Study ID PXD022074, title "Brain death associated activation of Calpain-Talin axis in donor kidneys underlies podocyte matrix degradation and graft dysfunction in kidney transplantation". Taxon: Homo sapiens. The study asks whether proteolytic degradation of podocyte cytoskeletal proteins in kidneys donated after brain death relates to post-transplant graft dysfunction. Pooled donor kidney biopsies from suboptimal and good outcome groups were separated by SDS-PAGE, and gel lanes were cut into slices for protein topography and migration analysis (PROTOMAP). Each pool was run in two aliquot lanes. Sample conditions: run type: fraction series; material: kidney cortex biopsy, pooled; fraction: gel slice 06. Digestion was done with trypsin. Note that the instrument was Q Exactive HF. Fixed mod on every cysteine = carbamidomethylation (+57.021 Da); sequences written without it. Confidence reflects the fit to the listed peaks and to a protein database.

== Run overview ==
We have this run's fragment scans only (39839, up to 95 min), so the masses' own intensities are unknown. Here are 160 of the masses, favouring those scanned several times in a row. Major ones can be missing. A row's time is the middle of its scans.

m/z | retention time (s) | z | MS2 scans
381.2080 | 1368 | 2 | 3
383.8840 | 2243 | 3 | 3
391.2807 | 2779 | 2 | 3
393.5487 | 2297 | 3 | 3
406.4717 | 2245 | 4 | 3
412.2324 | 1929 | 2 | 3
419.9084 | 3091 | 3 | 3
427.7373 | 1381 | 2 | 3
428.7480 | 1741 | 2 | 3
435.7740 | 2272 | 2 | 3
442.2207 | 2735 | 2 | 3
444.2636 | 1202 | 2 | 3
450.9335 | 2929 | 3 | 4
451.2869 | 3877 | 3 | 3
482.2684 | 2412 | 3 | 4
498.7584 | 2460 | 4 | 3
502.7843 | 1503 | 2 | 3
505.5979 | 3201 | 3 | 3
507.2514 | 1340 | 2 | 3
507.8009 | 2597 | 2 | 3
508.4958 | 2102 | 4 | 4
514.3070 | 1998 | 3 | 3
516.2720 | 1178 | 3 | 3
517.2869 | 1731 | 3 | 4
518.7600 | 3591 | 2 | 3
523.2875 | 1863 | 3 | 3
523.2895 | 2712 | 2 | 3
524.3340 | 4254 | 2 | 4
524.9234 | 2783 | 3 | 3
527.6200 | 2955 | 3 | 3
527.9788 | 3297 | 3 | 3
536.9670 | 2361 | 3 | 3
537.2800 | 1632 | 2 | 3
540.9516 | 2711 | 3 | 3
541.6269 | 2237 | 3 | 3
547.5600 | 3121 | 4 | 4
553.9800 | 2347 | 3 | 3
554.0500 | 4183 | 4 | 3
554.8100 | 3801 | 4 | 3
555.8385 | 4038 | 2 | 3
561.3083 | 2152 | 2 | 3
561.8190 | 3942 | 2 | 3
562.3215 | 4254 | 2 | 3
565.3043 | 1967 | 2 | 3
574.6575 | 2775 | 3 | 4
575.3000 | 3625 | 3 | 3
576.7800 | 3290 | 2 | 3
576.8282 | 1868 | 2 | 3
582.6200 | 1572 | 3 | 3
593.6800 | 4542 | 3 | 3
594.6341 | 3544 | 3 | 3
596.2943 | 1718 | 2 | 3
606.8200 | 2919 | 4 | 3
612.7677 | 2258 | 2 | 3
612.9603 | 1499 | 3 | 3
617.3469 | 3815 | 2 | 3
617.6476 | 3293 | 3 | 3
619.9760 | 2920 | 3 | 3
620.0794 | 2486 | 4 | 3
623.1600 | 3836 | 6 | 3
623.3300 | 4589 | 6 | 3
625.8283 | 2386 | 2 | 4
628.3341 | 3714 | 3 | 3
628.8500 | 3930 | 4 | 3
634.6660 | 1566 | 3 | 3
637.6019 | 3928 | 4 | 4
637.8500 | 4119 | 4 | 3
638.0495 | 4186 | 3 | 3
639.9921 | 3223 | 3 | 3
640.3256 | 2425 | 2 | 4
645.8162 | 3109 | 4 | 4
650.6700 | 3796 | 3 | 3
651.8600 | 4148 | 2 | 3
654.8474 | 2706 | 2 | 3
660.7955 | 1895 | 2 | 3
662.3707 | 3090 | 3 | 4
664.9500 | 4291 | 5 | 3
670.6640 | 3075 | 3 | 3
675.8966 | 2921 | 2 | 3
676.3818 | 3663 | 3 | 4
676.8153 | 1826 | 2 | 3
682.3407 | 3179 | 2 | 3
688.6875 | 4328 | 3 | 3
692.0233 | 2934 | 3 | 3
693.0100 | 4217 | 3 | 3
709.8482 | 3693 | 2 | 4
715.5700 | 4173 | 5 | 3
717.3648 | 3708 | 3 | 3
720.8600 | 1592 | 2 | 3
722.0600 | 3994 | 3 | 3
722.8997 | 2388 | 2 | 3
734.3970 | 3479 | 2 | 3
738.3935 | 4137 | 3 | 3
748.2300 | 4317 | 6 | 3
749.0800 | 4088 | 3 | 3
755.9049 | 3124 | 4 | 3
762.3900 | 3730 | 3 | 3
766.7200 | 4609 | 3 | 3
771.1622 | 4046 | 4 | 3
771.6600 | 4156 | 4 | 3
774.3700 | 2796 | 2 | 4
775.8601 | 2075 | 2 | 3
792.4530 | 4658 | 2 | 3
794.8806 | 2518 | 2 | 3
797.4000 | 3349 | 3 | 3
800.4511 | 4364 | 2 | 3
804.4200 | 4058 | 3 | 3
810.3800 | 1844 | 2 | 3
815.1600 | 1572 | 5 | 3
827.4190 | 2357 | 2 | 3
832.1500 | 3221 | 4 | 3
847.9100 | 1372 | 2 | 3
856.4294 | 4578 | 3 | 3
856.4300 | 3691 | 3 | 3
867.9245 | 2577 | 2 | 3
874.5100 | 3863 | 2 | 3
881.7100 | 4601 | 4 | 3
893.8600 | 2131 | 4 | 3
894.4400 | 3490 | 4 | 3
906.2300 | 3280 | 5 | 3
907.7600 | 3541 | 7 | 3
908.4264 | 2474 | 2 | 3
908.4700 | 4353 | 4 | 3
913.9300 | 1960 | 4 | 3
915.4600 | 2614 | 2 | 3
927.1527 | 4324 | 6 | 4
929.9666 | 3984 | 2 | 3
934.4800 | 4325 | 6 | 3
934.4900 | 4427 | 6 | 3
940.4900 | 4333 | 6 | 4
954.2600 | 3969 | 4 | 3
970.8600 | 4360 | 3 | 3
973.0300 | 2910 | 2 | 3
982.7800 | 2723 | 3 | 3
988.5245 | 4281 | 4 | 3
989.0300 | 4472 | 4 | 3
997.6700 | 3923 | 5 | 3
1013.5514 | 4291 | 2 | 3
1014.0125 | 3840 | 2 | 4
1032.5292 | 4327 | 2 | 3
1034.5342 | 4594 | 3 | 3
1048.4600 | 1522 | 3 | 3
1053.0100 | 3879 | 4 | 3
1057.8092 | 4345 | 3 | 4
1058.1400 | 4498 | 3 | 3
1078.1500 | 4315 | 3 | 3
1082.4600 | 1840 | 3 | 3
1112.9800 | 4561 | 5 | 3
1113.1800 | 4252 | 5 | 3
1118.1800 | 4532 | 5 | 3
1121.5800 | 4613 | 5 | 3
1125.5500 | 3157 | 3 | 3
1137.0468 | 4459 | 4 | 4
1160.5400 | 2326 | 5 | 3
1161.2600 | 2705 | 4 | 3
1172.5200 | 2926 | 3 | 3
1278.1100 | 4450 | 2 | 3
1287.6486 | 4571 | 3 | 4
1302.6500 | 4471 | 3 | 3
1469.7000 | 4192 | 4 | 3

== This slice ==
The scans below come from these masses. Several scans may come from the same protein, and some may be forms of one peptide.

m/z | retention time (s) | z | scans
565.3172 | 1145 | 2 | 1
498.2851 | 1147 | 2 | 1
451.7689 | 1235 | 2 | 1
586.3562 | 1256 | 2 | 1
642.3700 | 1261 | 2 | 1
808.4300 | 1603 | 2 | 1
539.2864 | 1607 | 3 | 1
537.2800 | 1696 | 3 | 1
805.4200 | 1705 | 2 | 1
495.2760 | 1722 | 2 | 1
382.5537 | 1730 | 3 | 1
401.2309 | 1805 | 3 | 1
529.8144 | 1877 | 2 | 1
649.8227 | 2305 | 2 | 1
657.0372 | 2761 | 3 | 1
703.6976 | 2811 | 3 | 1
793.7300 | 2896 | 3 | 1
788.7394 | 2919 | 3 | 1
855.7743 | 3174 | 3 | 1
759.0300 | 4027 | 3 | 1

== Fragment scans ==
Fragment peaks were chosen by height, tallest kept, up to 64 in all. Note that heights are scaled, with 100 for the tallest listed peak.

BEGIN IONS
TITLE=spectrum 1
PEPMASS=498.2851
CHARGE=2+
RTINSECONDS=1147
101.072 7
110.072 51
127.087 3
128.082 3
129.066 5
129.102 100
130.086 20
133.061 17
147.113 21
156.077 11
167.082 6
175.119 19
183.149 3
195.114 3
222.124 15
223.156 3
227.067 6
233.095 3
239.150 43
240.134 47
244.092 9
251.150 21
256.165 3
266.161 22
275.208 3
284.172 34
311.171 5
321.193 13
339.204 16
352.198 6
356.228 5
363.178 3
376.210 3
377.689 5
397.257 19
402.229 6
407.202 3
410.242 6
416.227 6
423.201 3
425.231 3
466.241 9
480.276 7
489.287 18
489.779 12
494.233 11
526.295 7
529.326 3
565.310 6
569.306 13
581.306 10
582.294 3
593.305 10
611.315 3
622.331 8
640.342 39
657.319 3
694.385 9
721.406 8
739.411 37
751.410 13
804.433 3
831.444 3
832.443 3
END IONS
Peptide candidates:
1. QKVAGDLHK (near certain, 99%)
Assignments: 101.072 = a1 | 110.072 = H immonium | 129.066 = int. AG | 129.102 = y1-H2O | 130.086 = y1-NH3 | 147.113 = y1 | 223.156 = int. LH-CO | 239.150 = b2-H2O | 240.134 = b2-NH3 | 244.092 = int. AGD | 251.150 = int. LH | 266.161 = y2-H2O | 284.172 = y2 | 339.204 = b3-NH3 | 356.228 = b3 | 397.257 = y3 | 410.242 = b4-NH3 | 416.227 = b8-H2O^2+ | 423.201 = int. GDLH | 425.231 = b8^2+ | 569.306 = y5 | 581.306 = b6-H2O | 582.294 = b6-NH3 | 622.331 = y6-H2O | 640.342 = y6 | 694.385 = b7-H2O | 721.406 = y7-H2O | 739.411 = y7 | 831.444 = b8-H2O

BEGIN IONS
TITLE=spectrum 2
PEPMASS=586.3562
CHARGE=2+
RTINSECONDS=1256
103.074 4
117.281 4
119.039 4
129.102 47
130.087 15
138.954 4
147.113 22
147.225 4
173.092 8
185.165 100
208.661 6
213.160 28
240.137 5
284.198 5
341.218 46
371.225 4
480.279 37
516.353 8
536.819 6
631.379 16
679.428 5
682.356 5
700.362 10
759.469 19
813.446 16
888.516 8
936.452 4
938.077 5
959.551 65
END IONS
Peptide candidates:
1. VIAEKDKQIK (near certain, 99%)
Assignments: 129.102 = y1-H2O | 130.087 = y1-NH3 | 147.113 = y1 | 185.165 = a2 | 213.160 = b2 | 284.198 = b3 | 371.225 = y3-NH3 | 480.279 = y8^2+ | 516.353 = y4 | 536.819 = y9^2+ | 631.379 = y5 | 759.469 = y6 | 888.516 = y7 | 959.551 = y8

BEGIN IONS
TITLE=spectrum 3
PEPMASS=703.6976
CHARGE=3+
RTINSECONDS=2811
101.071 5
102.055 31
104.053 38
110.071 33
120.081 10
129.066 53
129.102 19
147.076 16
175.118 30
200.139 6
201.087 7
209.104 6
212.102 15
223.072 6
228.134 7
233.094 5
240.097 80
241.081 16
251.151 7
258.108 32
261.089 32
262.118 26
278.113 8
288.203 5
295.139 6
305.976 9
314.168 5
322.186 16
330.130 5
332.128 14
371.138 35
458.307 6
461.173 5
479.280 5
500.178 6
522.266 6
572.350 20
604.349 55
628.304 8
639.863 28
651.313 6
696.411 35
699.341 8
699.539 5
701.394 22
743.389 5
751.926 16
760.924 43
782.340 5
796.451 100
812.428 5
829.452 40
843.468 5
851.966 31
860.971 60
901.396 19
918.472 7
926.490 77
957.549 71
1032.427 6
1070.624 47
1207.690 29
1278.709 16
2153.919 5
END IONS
Peptide candidates:
1. EQMEAEIAHLKQENGILR (near certain, 99%)
Assignments: 101.071 = Q immonium | 102.055 = a1 | 104.053 = M immonium | 110.071 = H immonium | 175.118 = y1 | 201.087 = int. EA | 209.104 = int. AH | 233.094 = int. ME-CO | 240.097 = b2-H2O | 241.081 = b2-NH3 | 251.151 = int. HL | 258.108 = b2 | 261.089 = int. ME | 288.203 = y2 | 314.168 = int. AEI | 322.186 = int. IAH | 330.130 = int. EAE | 332.128 = int. MEA | 371.138 = b3-H2O | 458.307 = y4 | 461.173 = int. MEAE | 479.280 = y8^2+ | 500.178 = b4-H2O | 572.350 = y5 | 604.349 = y10^2+ | 639.863 = y11^2+ | 696.411 = y12^2+ | 701.394 = y6 | 751.926 = y13-H2O^2+ | 760.924 = y13^2+ | 796.451 = y14^2+ | 812.428 = y7-NH3 | 829.452 = y7 | 851.966 = y15-H2O^2+ | 860.971 = y15^2+ | 926.490 = y16^2+ | 957.549 = y8 | 1070.624 = y9 | 1207.690 = y10 | 1278.709 = y11

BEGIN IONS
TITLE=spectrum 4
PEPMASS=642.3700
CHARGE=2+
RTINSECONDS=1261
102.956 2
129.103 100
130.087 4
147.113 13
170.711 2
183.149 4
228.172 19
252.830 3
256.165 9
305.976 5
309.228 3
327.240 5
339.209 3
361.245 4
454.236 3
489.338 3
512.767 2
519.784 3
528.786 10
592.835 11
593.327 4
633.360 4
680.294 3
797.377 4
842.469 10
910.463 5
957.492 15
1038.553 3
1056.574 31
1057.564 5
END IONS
Peptide candidates:
1. VKVDESHKTIK (near certain, 99%)
Assignments: 129.103 = y1-H2O | 130.087 = y1-NH3 | 147.113 = y1 | 228.172 = b2 | 309.228 = b3-H2O | 327.240 = b3 | 361.245 = y3 | 489.338 = y4 | 512.767 = b9^2+ | 519.784 = y9-H2O^2+ | 528.786 = y9^2+ | 592.835 = y10^2+ | 633.360 = precursor-H2O^2+ | 842.469 = y7 | 957.492 = y8 | 1038.553 = y9-H2O | 1056.574 = y9

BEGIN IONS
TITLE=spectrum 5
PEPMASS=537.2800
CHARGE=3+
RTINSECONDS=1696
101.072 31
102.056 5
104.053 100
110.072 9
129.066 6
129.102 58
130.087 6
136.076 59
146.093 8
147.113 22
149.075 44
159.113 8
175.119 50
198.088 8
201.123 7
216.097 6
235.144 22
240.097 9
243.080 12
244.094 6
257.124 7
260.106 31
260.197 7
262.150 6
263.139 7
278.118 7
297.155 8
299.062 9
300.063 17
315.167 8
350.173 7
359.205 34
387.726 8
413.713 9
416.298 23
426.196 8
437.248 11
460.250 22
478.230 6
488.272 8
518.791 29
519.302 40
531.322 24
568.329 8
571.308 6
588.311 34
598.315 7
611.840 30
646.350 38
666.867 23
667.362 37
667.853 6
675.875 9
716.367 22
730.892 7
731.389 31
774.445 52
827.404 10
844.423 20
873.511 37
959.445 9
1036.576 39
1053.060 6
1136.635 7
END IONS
Peptide candidates:
1. MQQSVYVKDDKIR (very likely, 90%)
Assignments: 101.072 = Q immonium | 104.053 = M immonium | 136.076 = Y immonium | 175.119 = y1 | 198.088 = int. QS-H2O | 216.097 = int. QS | 235.144 = int. VY-CO | 243.080 = b2-NH3 | 257.124 = int. QQ | 260.106 = b2 | 263.139 = int. VY | 315.167 = y5-NH3^2+ | 350.173 = int. SVY | 387.726 = y6^2+ | 416.298 = y3 | 478.230 = int. QSVY | 518.791 = y8^2+ | 531.322 = y4 | 568.329 = y9^2+ | 611.840 = y10^2+ | 646.350 = y5 | 666.867 = y11-H2O^2+ | 667.362 = y11-NH3^2+ | 675.875 = y11^2+ | 730.892 = y12-H2O^2+ | 731.389 = y12-NH3^2+ | 774.445 = y6 | 873.511 = y7 | 1036.576 = y8

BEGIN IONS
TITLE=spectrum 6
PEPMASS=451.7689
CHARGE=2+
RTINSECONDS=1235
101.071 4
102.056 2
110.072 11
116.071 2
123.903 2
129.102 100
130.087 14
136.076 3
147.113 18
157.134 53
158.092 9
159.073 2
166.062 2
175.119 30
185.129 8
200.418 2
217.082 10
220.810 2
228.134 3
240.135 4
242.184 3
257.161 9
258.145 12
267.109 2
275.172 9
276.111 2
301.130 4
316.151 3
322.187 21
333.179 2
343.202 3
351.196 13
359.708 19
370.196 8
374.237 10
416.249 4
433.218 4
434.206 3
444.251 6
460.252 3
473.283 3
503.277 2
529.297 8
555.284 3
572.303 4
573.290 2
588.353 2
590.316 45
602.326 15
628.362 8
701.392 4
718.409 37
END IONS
Peptide candidates:
1. ALKSEVQK (near certain, 99%)
Assignments: 101.071 = Q immonium | 102.056 = E immonium | 129.102 = y1-H2O | 130.087 = y1-NH3 | 147.113 = y1 | 157.134 = a2 | 185.129 = b2 | 217.082 = int. SE | 228.134 = int. VQ | 242.184 = int. LK | 257.161 = y2-H2O | 258.145 = y2-NH3 | 275.172 = y2 | 316.151 = int. SEV | 351.196 = y6-NH3^2+ | 359.708 = y6^2+ | 370.196 = b7-NH3^2+ | 374.237 = y3 | 416.249 = y7^2+ | 503.277 = y4 | 529.297 = b5 | 572.303 = y5-H2O | 573.290 = y5-NH3 | 590.316 = y5 | 628.362 = b6 | 701.392 = y6-NH3 | 718.409 = y6

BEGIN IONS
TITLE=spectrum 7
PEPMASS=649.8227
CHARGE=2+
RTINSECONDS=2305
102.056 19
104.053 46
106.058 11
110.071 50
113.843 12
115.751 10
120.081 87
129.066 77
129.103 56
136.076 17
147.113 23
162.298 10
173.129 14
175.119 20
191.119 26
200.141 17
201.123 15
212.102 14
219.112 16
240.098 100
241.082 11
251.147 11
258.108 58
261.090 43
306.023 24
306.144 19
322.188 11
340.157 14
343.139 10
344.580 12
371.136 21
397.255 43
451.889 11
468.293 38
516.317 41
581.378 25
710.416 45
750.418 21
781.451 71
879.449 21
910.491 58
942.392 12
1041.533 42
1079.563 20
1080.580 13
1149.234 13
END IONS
Compared with scan 3, the neutral mass is about 810.44 Da lighter. Recurring here: scan 3's b2. Moved by the same mass: scan 3's y8 to 147.113 (y1 here), y10 to 397.255 (y3 here).
Peptide candidates:
1. EQMEAEIAHLK (near certain, 99%)
Assignments: 102.056 = a1 | 104.053 = M immonium | 110.071 = H immonium | 129.103 = y1-H2O | 147.113 = y1 | 240.098 = b2-H2O | 241.082 = b2-NH3 | 258.108 = b2 | 261.090 = int. ME | 322.188 = int. IAH | 371.136 = b3-H2O | 397.255 = y3 | 468.293 = y4 | 581.378 = y5 | 710.416 = y6 | 781.451 = y7 | 910.491 = y8 | 1041.533 = y9

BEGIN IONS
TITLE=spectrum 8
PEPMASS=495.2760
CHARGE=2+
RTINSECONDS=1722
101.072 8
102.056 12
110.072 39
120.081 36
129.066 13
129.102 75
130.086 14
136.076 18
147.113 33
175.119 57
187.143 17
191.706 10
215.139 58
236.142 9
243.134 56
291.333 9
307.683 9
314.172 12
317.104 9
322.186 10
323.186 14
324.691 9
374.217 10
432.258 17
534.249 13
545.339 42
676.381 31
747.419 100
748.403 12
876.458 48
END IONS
Peptide candidates:
1. LEAMLKER (near certain, 99%)
Assignments: 102.056 = E immonium | 175.119 = y1 | 215.139 = a2 | 243.134 = b2 | 314.172 = b3 | 374.217 = y6^2+ | 432.258 = y3 | 545.339 = y4 | 676.381 = y5 | 747.419 = y6 | 876.458 = y7

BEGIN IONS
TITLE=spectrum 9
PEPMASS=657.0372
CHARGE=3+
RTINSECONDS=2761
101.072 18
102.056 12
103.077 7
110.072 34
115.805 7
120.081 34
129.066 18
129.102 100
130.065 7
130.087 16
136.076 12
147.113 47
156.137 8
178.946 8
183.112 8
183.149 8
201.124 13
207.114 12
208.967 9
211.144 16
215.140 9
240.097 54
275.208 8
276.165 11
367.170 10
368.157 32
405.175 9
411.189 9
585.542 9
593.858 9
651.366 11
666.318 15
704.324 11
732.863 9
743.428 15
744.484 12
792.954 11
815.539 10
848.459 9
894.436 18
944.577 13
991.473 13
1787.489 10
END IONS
Peptide candidates:
1. QQQVEAVELEAKEVLKK (near certain, 99%)
Assignments: 101.072 = a1 | 102.056 = E immonium | 129.102 = y1-H2O | 130.087 = y1-NH3 | 147.113 = y1 | 240.097 = b2-NH3 | 275.208 = y2 | 367.170 = b3-H2O | 368.157 = b3-NH3 | 593.858 = y10^2+ | 651.366 = precursor-NH3^3+ | 666.318 = b6-H2O | 732.863 = b13-H2O^2+ | 743.428 = y13^2+ | 792.954 = y14^2+ | 815.539 = y7 | 894.436 = b8-H2O | 944.577 = y8

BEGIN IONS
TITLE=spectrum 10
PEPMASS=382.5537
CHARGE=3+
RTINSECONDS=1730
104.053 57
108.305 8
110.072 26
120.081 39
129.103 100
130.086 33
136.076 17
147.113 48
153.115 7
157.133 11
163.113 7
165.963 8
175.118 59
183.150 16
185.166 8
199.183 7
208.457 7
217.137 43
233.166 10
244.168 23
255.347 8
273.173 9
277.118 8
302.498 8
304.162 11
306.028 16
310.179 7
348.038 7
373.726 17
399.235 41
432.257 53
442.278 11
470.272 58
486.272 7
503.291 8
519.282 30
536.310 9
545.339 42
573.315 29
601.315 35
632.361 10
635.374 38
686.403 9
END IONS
Compared with scan 8, this peptide measures about 156.10 Da heavier. Shared peaks include that scan's y1, y3 and y4. Moved by the same mass: scan 8's b2 to 399.235 (b3 here), b3 to 470.272 (b4 here).
Peptide candidates:
1. RLEAMLKER (near certain, 98%)
Assignments: 104.053 = M immonium | 175.118 = y1 | 273.173 = y4^2+ | 304.162 = y2 | 399.235 = b3 | 432.257 = y3 | 442.278 = a4 | 470.272 = b4 | 486.272 = b8^2+ | 545.339 = y4 | 573.315 = a5 | 601.315 = b5

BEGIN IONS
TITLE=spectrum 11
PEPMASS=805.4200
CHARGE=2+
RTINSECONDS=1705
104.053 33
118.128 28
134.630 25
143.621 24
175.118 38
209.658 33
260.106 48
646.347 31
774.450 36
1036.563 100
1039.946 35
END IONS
Same neutral mass as scan 5, in a different charge state and at about the same time. The peaks in common include that scan's b2, y1, y5, y6 and y8.
Peptide candidates:
1. MQQSVYVKDDKIR (very likely, 90%)
Assignments: 104.053 = M immonium | 175.118 = y1 | 260.106 = b2 | 646.347 = y5 | 774.450 = y6 | 1036.563 = y8

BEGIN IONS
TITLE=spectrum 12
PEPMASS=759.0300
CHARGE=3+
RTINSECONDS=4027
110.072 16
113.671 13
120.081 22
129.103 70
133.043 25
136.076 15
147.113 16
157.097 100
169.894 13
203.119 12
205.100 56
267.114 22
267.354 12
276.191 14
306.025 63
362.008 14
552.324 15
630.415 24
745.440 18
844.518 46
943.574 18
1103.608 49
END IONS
Peptide candidates:
1. TMM[+15.9949]FSEDEALCVVDLLKEK with an M+1 precursor (likely, 65%)
2. TM[+15.9949]MFSEDEALCVVDLLKEK with an M+1 precursor (long shot, 25%)
Assignments (first sequence): 120.081 = F immonium | 129.103 = y1-H2O | 133.043 = C(cam) immonium | 147.113 = y1 | 205.100 = a2 | 630.415 = y5 | 745.440 = y6 | 844.518 = y7 | 943.574 = y8 | 1103.608 = y9

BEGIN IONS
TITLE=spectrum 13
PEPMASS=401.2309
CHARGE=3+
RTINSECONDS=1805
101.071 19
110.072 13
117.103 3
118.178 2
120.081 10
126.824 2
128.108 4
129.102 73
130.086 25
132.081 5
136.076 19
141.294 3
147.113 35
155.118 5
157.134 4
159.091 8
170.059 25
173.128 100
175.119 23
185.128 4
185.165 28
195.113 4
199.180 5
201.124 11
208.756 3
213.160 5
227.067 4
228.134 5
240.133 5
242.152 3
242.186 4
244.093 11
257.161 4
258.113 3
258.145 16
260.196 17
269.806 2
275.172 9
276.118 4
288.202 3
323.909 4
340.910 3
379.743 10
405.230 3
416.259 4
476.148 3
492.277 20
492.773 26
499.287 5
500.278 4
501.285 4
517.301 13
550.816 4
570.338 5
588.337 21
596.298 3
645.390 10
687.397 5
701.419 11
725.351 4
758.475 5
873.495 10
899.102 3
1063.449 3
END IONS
Peptide candidates:
1. TVQDLKQEIK (near certain, 99%)
Assignments: 101.071 = Q immonium | 129.102 = y1-H2O | 130.086 = y1-NH3 | 147.113 = y1 | 173.128 = a2 | 201.124 = b2 | 228.134 = int. VQ | 242.186 = y2-H2O | 244.093 = int. QD | 257.161 = int. KQ | 260.196 = y2 | 379.743 = y6^2+ | 492.277 = y8-H2O^2+ | 492.773 = y8-NH3^2+ | 499.287 = y4-H2O | 500.278 = y4-NH3 | 501.285 = y8^2+ | 517.301 = y4 | 550.816 = y9^2+ | 645.390 = y5 | 758.475 = y6 | 873.495 = y7

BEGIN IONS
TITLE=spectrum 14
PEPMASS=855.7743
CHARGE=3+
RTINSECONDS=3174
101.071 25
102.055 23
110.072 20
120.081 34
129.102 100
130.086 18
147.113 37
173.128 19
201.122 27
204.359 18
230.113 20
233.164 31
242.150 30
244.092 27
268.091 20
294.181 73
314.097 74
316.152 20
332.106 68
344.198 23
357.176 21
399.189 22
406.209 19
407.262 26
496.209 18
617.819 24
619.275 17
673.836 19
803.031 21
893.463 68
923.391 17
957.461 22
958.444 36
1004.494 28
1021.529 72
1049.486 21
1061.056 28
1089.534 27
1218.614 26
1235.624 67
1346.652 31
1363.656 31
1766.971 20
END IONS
Peptide candidates:
1. ESDLSSKTQLLQDVQDENKLFK (very likely, 90%)
Assignments: 101.071 = Q immonium | 102.055 = a1 | 120.081 = F immonium | 129.102 = y1-H2O | 130.086 = y1-NH3 | 147.113 = y1 | 173.128 = int. LS-CO | 201.122 = int. LS | 230.113 = int. TQ | 242.150 = int. QL | 244.092 = int. QD | 294.181 = y2 | 314.097 = b3-H2O | 332.106 = b3 | 357.176 = int. LQD | 407.262 = y3 | 673.836 = y11-NH3^2+ | 893.463 = y7 | 958.444 = b9-H2O | 1004.494 = y8-NH3 | 1021.529 = y8 | 1061.056 = y18^2+ | 1089.534 = b10 | 1218.614 = y21^2+ | 1235.624 = y10 | 1346.652 = y11-NH3 | 1363.656 = y11

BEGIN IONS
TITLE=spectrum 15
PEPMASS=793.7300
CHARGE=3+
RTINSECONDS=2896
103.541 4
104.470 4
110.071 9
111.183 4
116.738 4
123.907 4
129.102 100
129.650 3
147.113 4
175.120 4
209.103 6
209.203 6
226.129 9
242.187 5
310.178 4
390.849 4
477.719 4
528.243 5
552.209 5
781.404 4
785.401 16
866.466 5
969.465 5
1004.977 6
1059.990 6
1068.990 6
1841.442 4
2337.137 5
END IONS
Peptide candidates:
1. LKEADEMHTLLQLECEKYK with an M+1 precursor (very likely, 90%)
Assignments: 110.071 = H immonium | 129.102 = y1-H2O | 147.113 = y1 | 242.187 = b2 | 310.178 = y2 | 477.719 = b8^2+ | 528.243 = b9^2+ | 781.404 = y12^2+ | 969.465 = y7 | 1059.990 = y17-H2O^2+ | 1068.990 = y17^2+

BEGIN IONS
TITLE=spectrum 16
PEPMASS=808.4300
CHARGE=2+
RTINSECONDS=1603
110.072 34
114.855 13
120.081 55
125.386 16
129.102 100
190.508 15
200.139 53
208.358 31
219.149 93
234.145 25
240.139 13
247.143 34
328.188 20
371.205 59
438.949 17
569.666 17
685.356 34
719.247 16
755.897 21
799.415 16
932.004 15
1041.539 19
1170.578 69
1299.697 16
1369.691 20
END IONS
Peptide candidates:
1. FVAKENEVQSLHSK (very likely, 90%)
Assignments: 110.072 = H immonium | 120.081 = F immonium | 129.102 = y1-H2O | 200.139 = int. AK | 219.149 = a2 | 234.145 = y2 | 247.143 = b2 | 371.205 = y3 | 685.356 = y12^2+ | 799.415 = precursor-H2O^2+ | 1041.539 = y9 | 1170.578 = y10 | 1369.691 = y12

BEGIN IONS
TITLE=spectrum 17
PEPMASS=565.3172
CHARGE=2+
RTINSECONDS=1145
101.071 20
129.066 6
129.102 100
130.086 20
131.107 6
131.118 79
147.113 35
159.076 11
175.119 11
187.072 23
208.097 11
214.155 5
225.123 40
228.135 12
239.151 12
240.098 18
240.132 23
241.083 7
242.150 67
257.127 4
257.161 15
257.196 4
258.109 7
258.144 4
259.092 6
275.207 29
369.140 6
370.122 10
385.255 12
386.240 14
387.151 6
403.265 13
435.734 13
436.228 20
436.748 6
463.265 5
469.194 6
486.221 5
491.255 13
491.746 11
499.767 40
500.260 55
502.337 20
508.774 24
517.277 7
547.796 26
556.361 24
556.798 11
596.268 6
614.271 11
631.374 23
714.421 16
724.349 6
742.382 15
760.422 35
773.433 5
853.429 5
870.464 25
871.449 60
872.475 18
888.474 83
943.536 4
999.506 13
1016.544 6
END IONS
Peptide candidates:
1. LQQEEVQKK (near certain, 99%)
Assignments: 101.071 = Q immonium | 129.102 = y1-H2O | 130.086 = y1-NH3 | 147.113 = y1 | 214.155 = a2 | 225.123 = b2-NH3 | 228.135 = int. VQ | 240.098 = int. QE-H2O | 241.083 = int. EE-H2O | 242.150 = b2 | 257.161 = int. QK | 257.196 = y2-H2O | 258.109 = int. QE | 259.092 = int. EE | 275.207 = y2 | 369.140 = int. QEE-H2O | 385.255 = y3-H2O | 386.240 = y3-NH3 | 387.151 = int. QEE | 403.265 = y3 | 435.734 = y7-H2O^2+ | 436.228 = y7-NH3^2+ | 486.221 = int. QEEV | 499.767 = y8-H2O^2+ | 500.260 = y8-NH3^2+ | 502.337 = y4 | 508.774 = y8^2+ | 556.798 = precursor-NH3^2+ | 631.374 = y5 | 760.422 = y6 | 870.464 = y7-H2O | 871.449 = y7-NH3 | 888.474 = y7 | 999.506 = y8-NH3 | 1016.544 = y8

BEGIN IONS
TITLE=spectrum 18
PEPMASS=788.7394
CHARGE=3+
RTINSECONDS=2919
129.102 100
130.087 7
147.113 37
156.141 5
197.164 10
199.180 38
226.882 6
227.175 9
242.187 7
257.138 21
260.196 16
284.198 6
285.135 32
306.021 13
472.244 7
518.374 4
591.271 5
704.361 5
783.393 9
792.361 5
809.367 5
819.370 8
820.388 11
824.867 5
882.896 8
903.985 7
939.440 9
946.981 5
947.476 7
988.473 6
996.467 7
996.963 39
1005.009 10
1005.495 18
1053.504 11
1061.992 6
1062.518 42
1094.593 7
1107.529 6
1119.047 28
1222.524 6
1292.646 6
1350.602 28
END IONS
Peptide candidates:
1. KLDDSYSEAVRQNEELNLLK (very likely, 90%)
Assignments: 129.102 = y1-H2O | 130.087 = y1-NH3 | 147.113 = y1 | 242.187 = b2 | 260.196 = y2 | 472.244 = b4 | 809.367 = b7 | 882.896 = b15^2+ | 939.440 = b16^2+ | 946.981 = y16^2+ | 947.476 = y16^2+ 13C | 996.467 = b17^2+ | 1053.504 = y18-NH3^2+

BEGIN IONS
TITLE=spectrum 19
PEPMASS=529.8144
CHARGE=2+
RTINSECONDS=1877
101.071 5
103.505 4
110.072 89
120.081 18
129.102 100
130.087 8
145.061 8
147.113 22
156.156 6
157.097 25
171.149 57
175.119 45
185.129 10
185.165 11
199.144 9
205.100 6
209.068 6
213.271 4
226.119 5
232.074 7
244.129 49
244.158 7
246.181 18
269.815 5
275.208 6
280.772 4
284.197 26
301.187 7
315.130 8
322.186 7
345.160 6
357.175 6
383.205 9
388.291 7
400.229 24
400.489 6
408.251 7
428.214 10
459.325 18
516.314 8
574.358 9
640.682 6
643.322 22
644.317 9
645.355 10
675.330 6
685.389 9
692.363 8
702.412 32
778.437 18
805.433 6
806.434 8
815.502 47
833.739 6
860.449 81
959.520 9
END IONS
Peptide candidates:
1. SGVIQDALKK (near certain, 99%)
Assignments: 101.071 = Q immonium | 129.102 = y1-H2O | 130.087 = y1-NH3 | 145.061 = b2 | 147.113 = y1 | 226.119 = b3-H2O | 244.129 = b3 | 275.208 = y2 | 315.130 = int. QDA | 357.175 = int. IQD | 388.291 = y3 | 408.251 = y7^2+ | 428.214 = int. IQDA | 459.325 = y4 | 574.358 = y5 | 685.389 = y6-NH3 | 702.412 = y6 | 815.502 = y7
Probably co-isolated: VVSQEEIVR [z=2] - 175.119 = y1 | 199.144 = b2 | 516.314 = y4 | 645.355 = y5 | 860.449 = y7 | 959.520 = y8

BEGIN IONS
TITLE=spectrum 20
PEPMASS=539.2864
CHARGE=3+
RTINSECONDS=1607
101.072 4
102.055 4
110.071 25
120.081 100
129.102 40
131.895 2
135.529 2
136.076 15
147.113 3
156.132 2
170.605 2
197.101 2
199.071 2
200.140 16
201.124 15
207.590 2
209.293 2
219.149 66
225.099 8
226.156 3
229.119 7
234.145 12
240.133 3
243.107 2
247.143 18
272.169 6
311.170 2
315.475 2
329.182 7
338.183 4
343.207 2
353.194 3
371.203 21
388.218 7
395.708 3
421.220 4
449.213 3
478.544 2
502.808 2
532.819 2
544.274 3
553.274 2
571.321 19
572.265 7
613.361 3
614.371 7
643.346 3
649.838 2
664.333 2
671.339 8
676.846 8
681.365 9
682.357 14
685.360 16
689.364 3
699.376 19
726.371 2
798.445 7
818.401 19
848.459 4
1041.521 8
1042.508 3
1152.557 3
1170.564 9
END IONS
The same neutral mass as scan 16, at another charge and at about the same time. The peaks in common include scan 16's b2, y2, y3, y9, y10 and y12^2+.
Peptide candidates:
1. FVAKENEVQSLHSK (near certain, 99%)
Assignments: 101.072 = Q immonium | 102.055 = E immonium | 110.071 = H immonium | 120.081 = F immonium | 129.102 = y1-H2O | 147.113 = y1 | 200.140 = int. AK | 201.124 = int. SL | 219.149 = a2 | 225.099 = int. HS | 229.119 = int. EV | 234.145 = y2 | 247.143 = b2 | 311.170 = int. AKE-H2O | 329.182 = int. AKE | 338.183 = int. SLH | 353.194 = y3-H2O | 371.203 = y3 | 571.321 = y5 | 649.838 = y11^2+ | 676.846 = y12-NH3^2+ | 681.365 = y6-H2O | 682.357 = y6-NH3 | 685.360 = y12^2+ | 689.364 = b6 | 699.376 = y6 | 726.371 = b13-H2O^2+ | 798.445 = y7 | 818.401 = b7 | 1041.521 = y9 | 1152.557 = y10-H2O | 1170.564 = y10

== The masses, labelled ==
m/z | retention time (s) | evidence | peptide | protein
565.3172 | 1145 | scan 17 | LQQEEVQKK | KTN1
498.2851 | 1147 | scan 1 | QKVAGDLHK | KTN1
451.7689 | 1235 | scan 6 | ALKSEVQK | KTN1
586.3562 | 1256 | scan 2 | VIAEKDKQIK | KTN1
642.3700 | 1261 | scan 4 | VKVDESHKTIK | KTN1
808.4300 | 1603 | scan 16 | FVAKENEVQSLHSK | KTN1
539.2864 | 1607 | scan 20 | FVAKENEVQSLHSK | KTN1
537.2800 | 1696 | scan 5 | MQQSVYVKDDKIR | KTN1
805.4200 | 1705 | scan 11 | MQQSVYVKDDKIR | KTN1
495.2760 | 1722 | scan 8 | LEAMLKER | KTN1
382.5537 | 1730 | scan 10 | RLEAMLKER | KTN1
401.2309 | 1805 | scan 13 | TVQDLKQEIK | KTN1
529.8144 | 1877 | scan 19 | SGVIQDALKK | KTN1
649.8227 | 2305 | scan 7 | EQMEAEIAHLK | KTN1
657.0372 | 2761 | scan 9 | QQQVEAVELEAKEVLKK | KTN1
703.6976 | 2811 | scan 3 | EQMEAEIAHLKQENGILR | KTN1
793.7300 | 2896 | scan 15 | LKEADEMHTLLQLECEKYK with an M+1 precursor | KTN1
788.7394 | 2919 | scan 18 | KLDDSYSEAVRQNEELNLLK | KTN1
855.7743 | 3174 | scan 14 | ESDLSSKTQLLQDVQDENKLFK | KTN1
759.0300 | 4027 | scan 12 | TMM[+15.9949]FSEDEALCVVDLLKEK with an M+1 precursor (site uncertain) | KTN1

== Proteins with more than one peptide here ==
- Scans 1, 2, 3, 4, 5, 6, 7, 8, 9, 10, 11, 12, 13, 14, 15, 16, 17, 18, 19 and 20: 18 peptides of Kinectin (KTN1, Q86UP2). These scans cover residues 293-321, 413-430, 469-477, 522-535, 608-617, 671-683, 709-716, 830-839, 944-974, 1062-1078, 1122-1140, 1166-1176, 1240-1259 and 1277-1285 of its 1357 residues.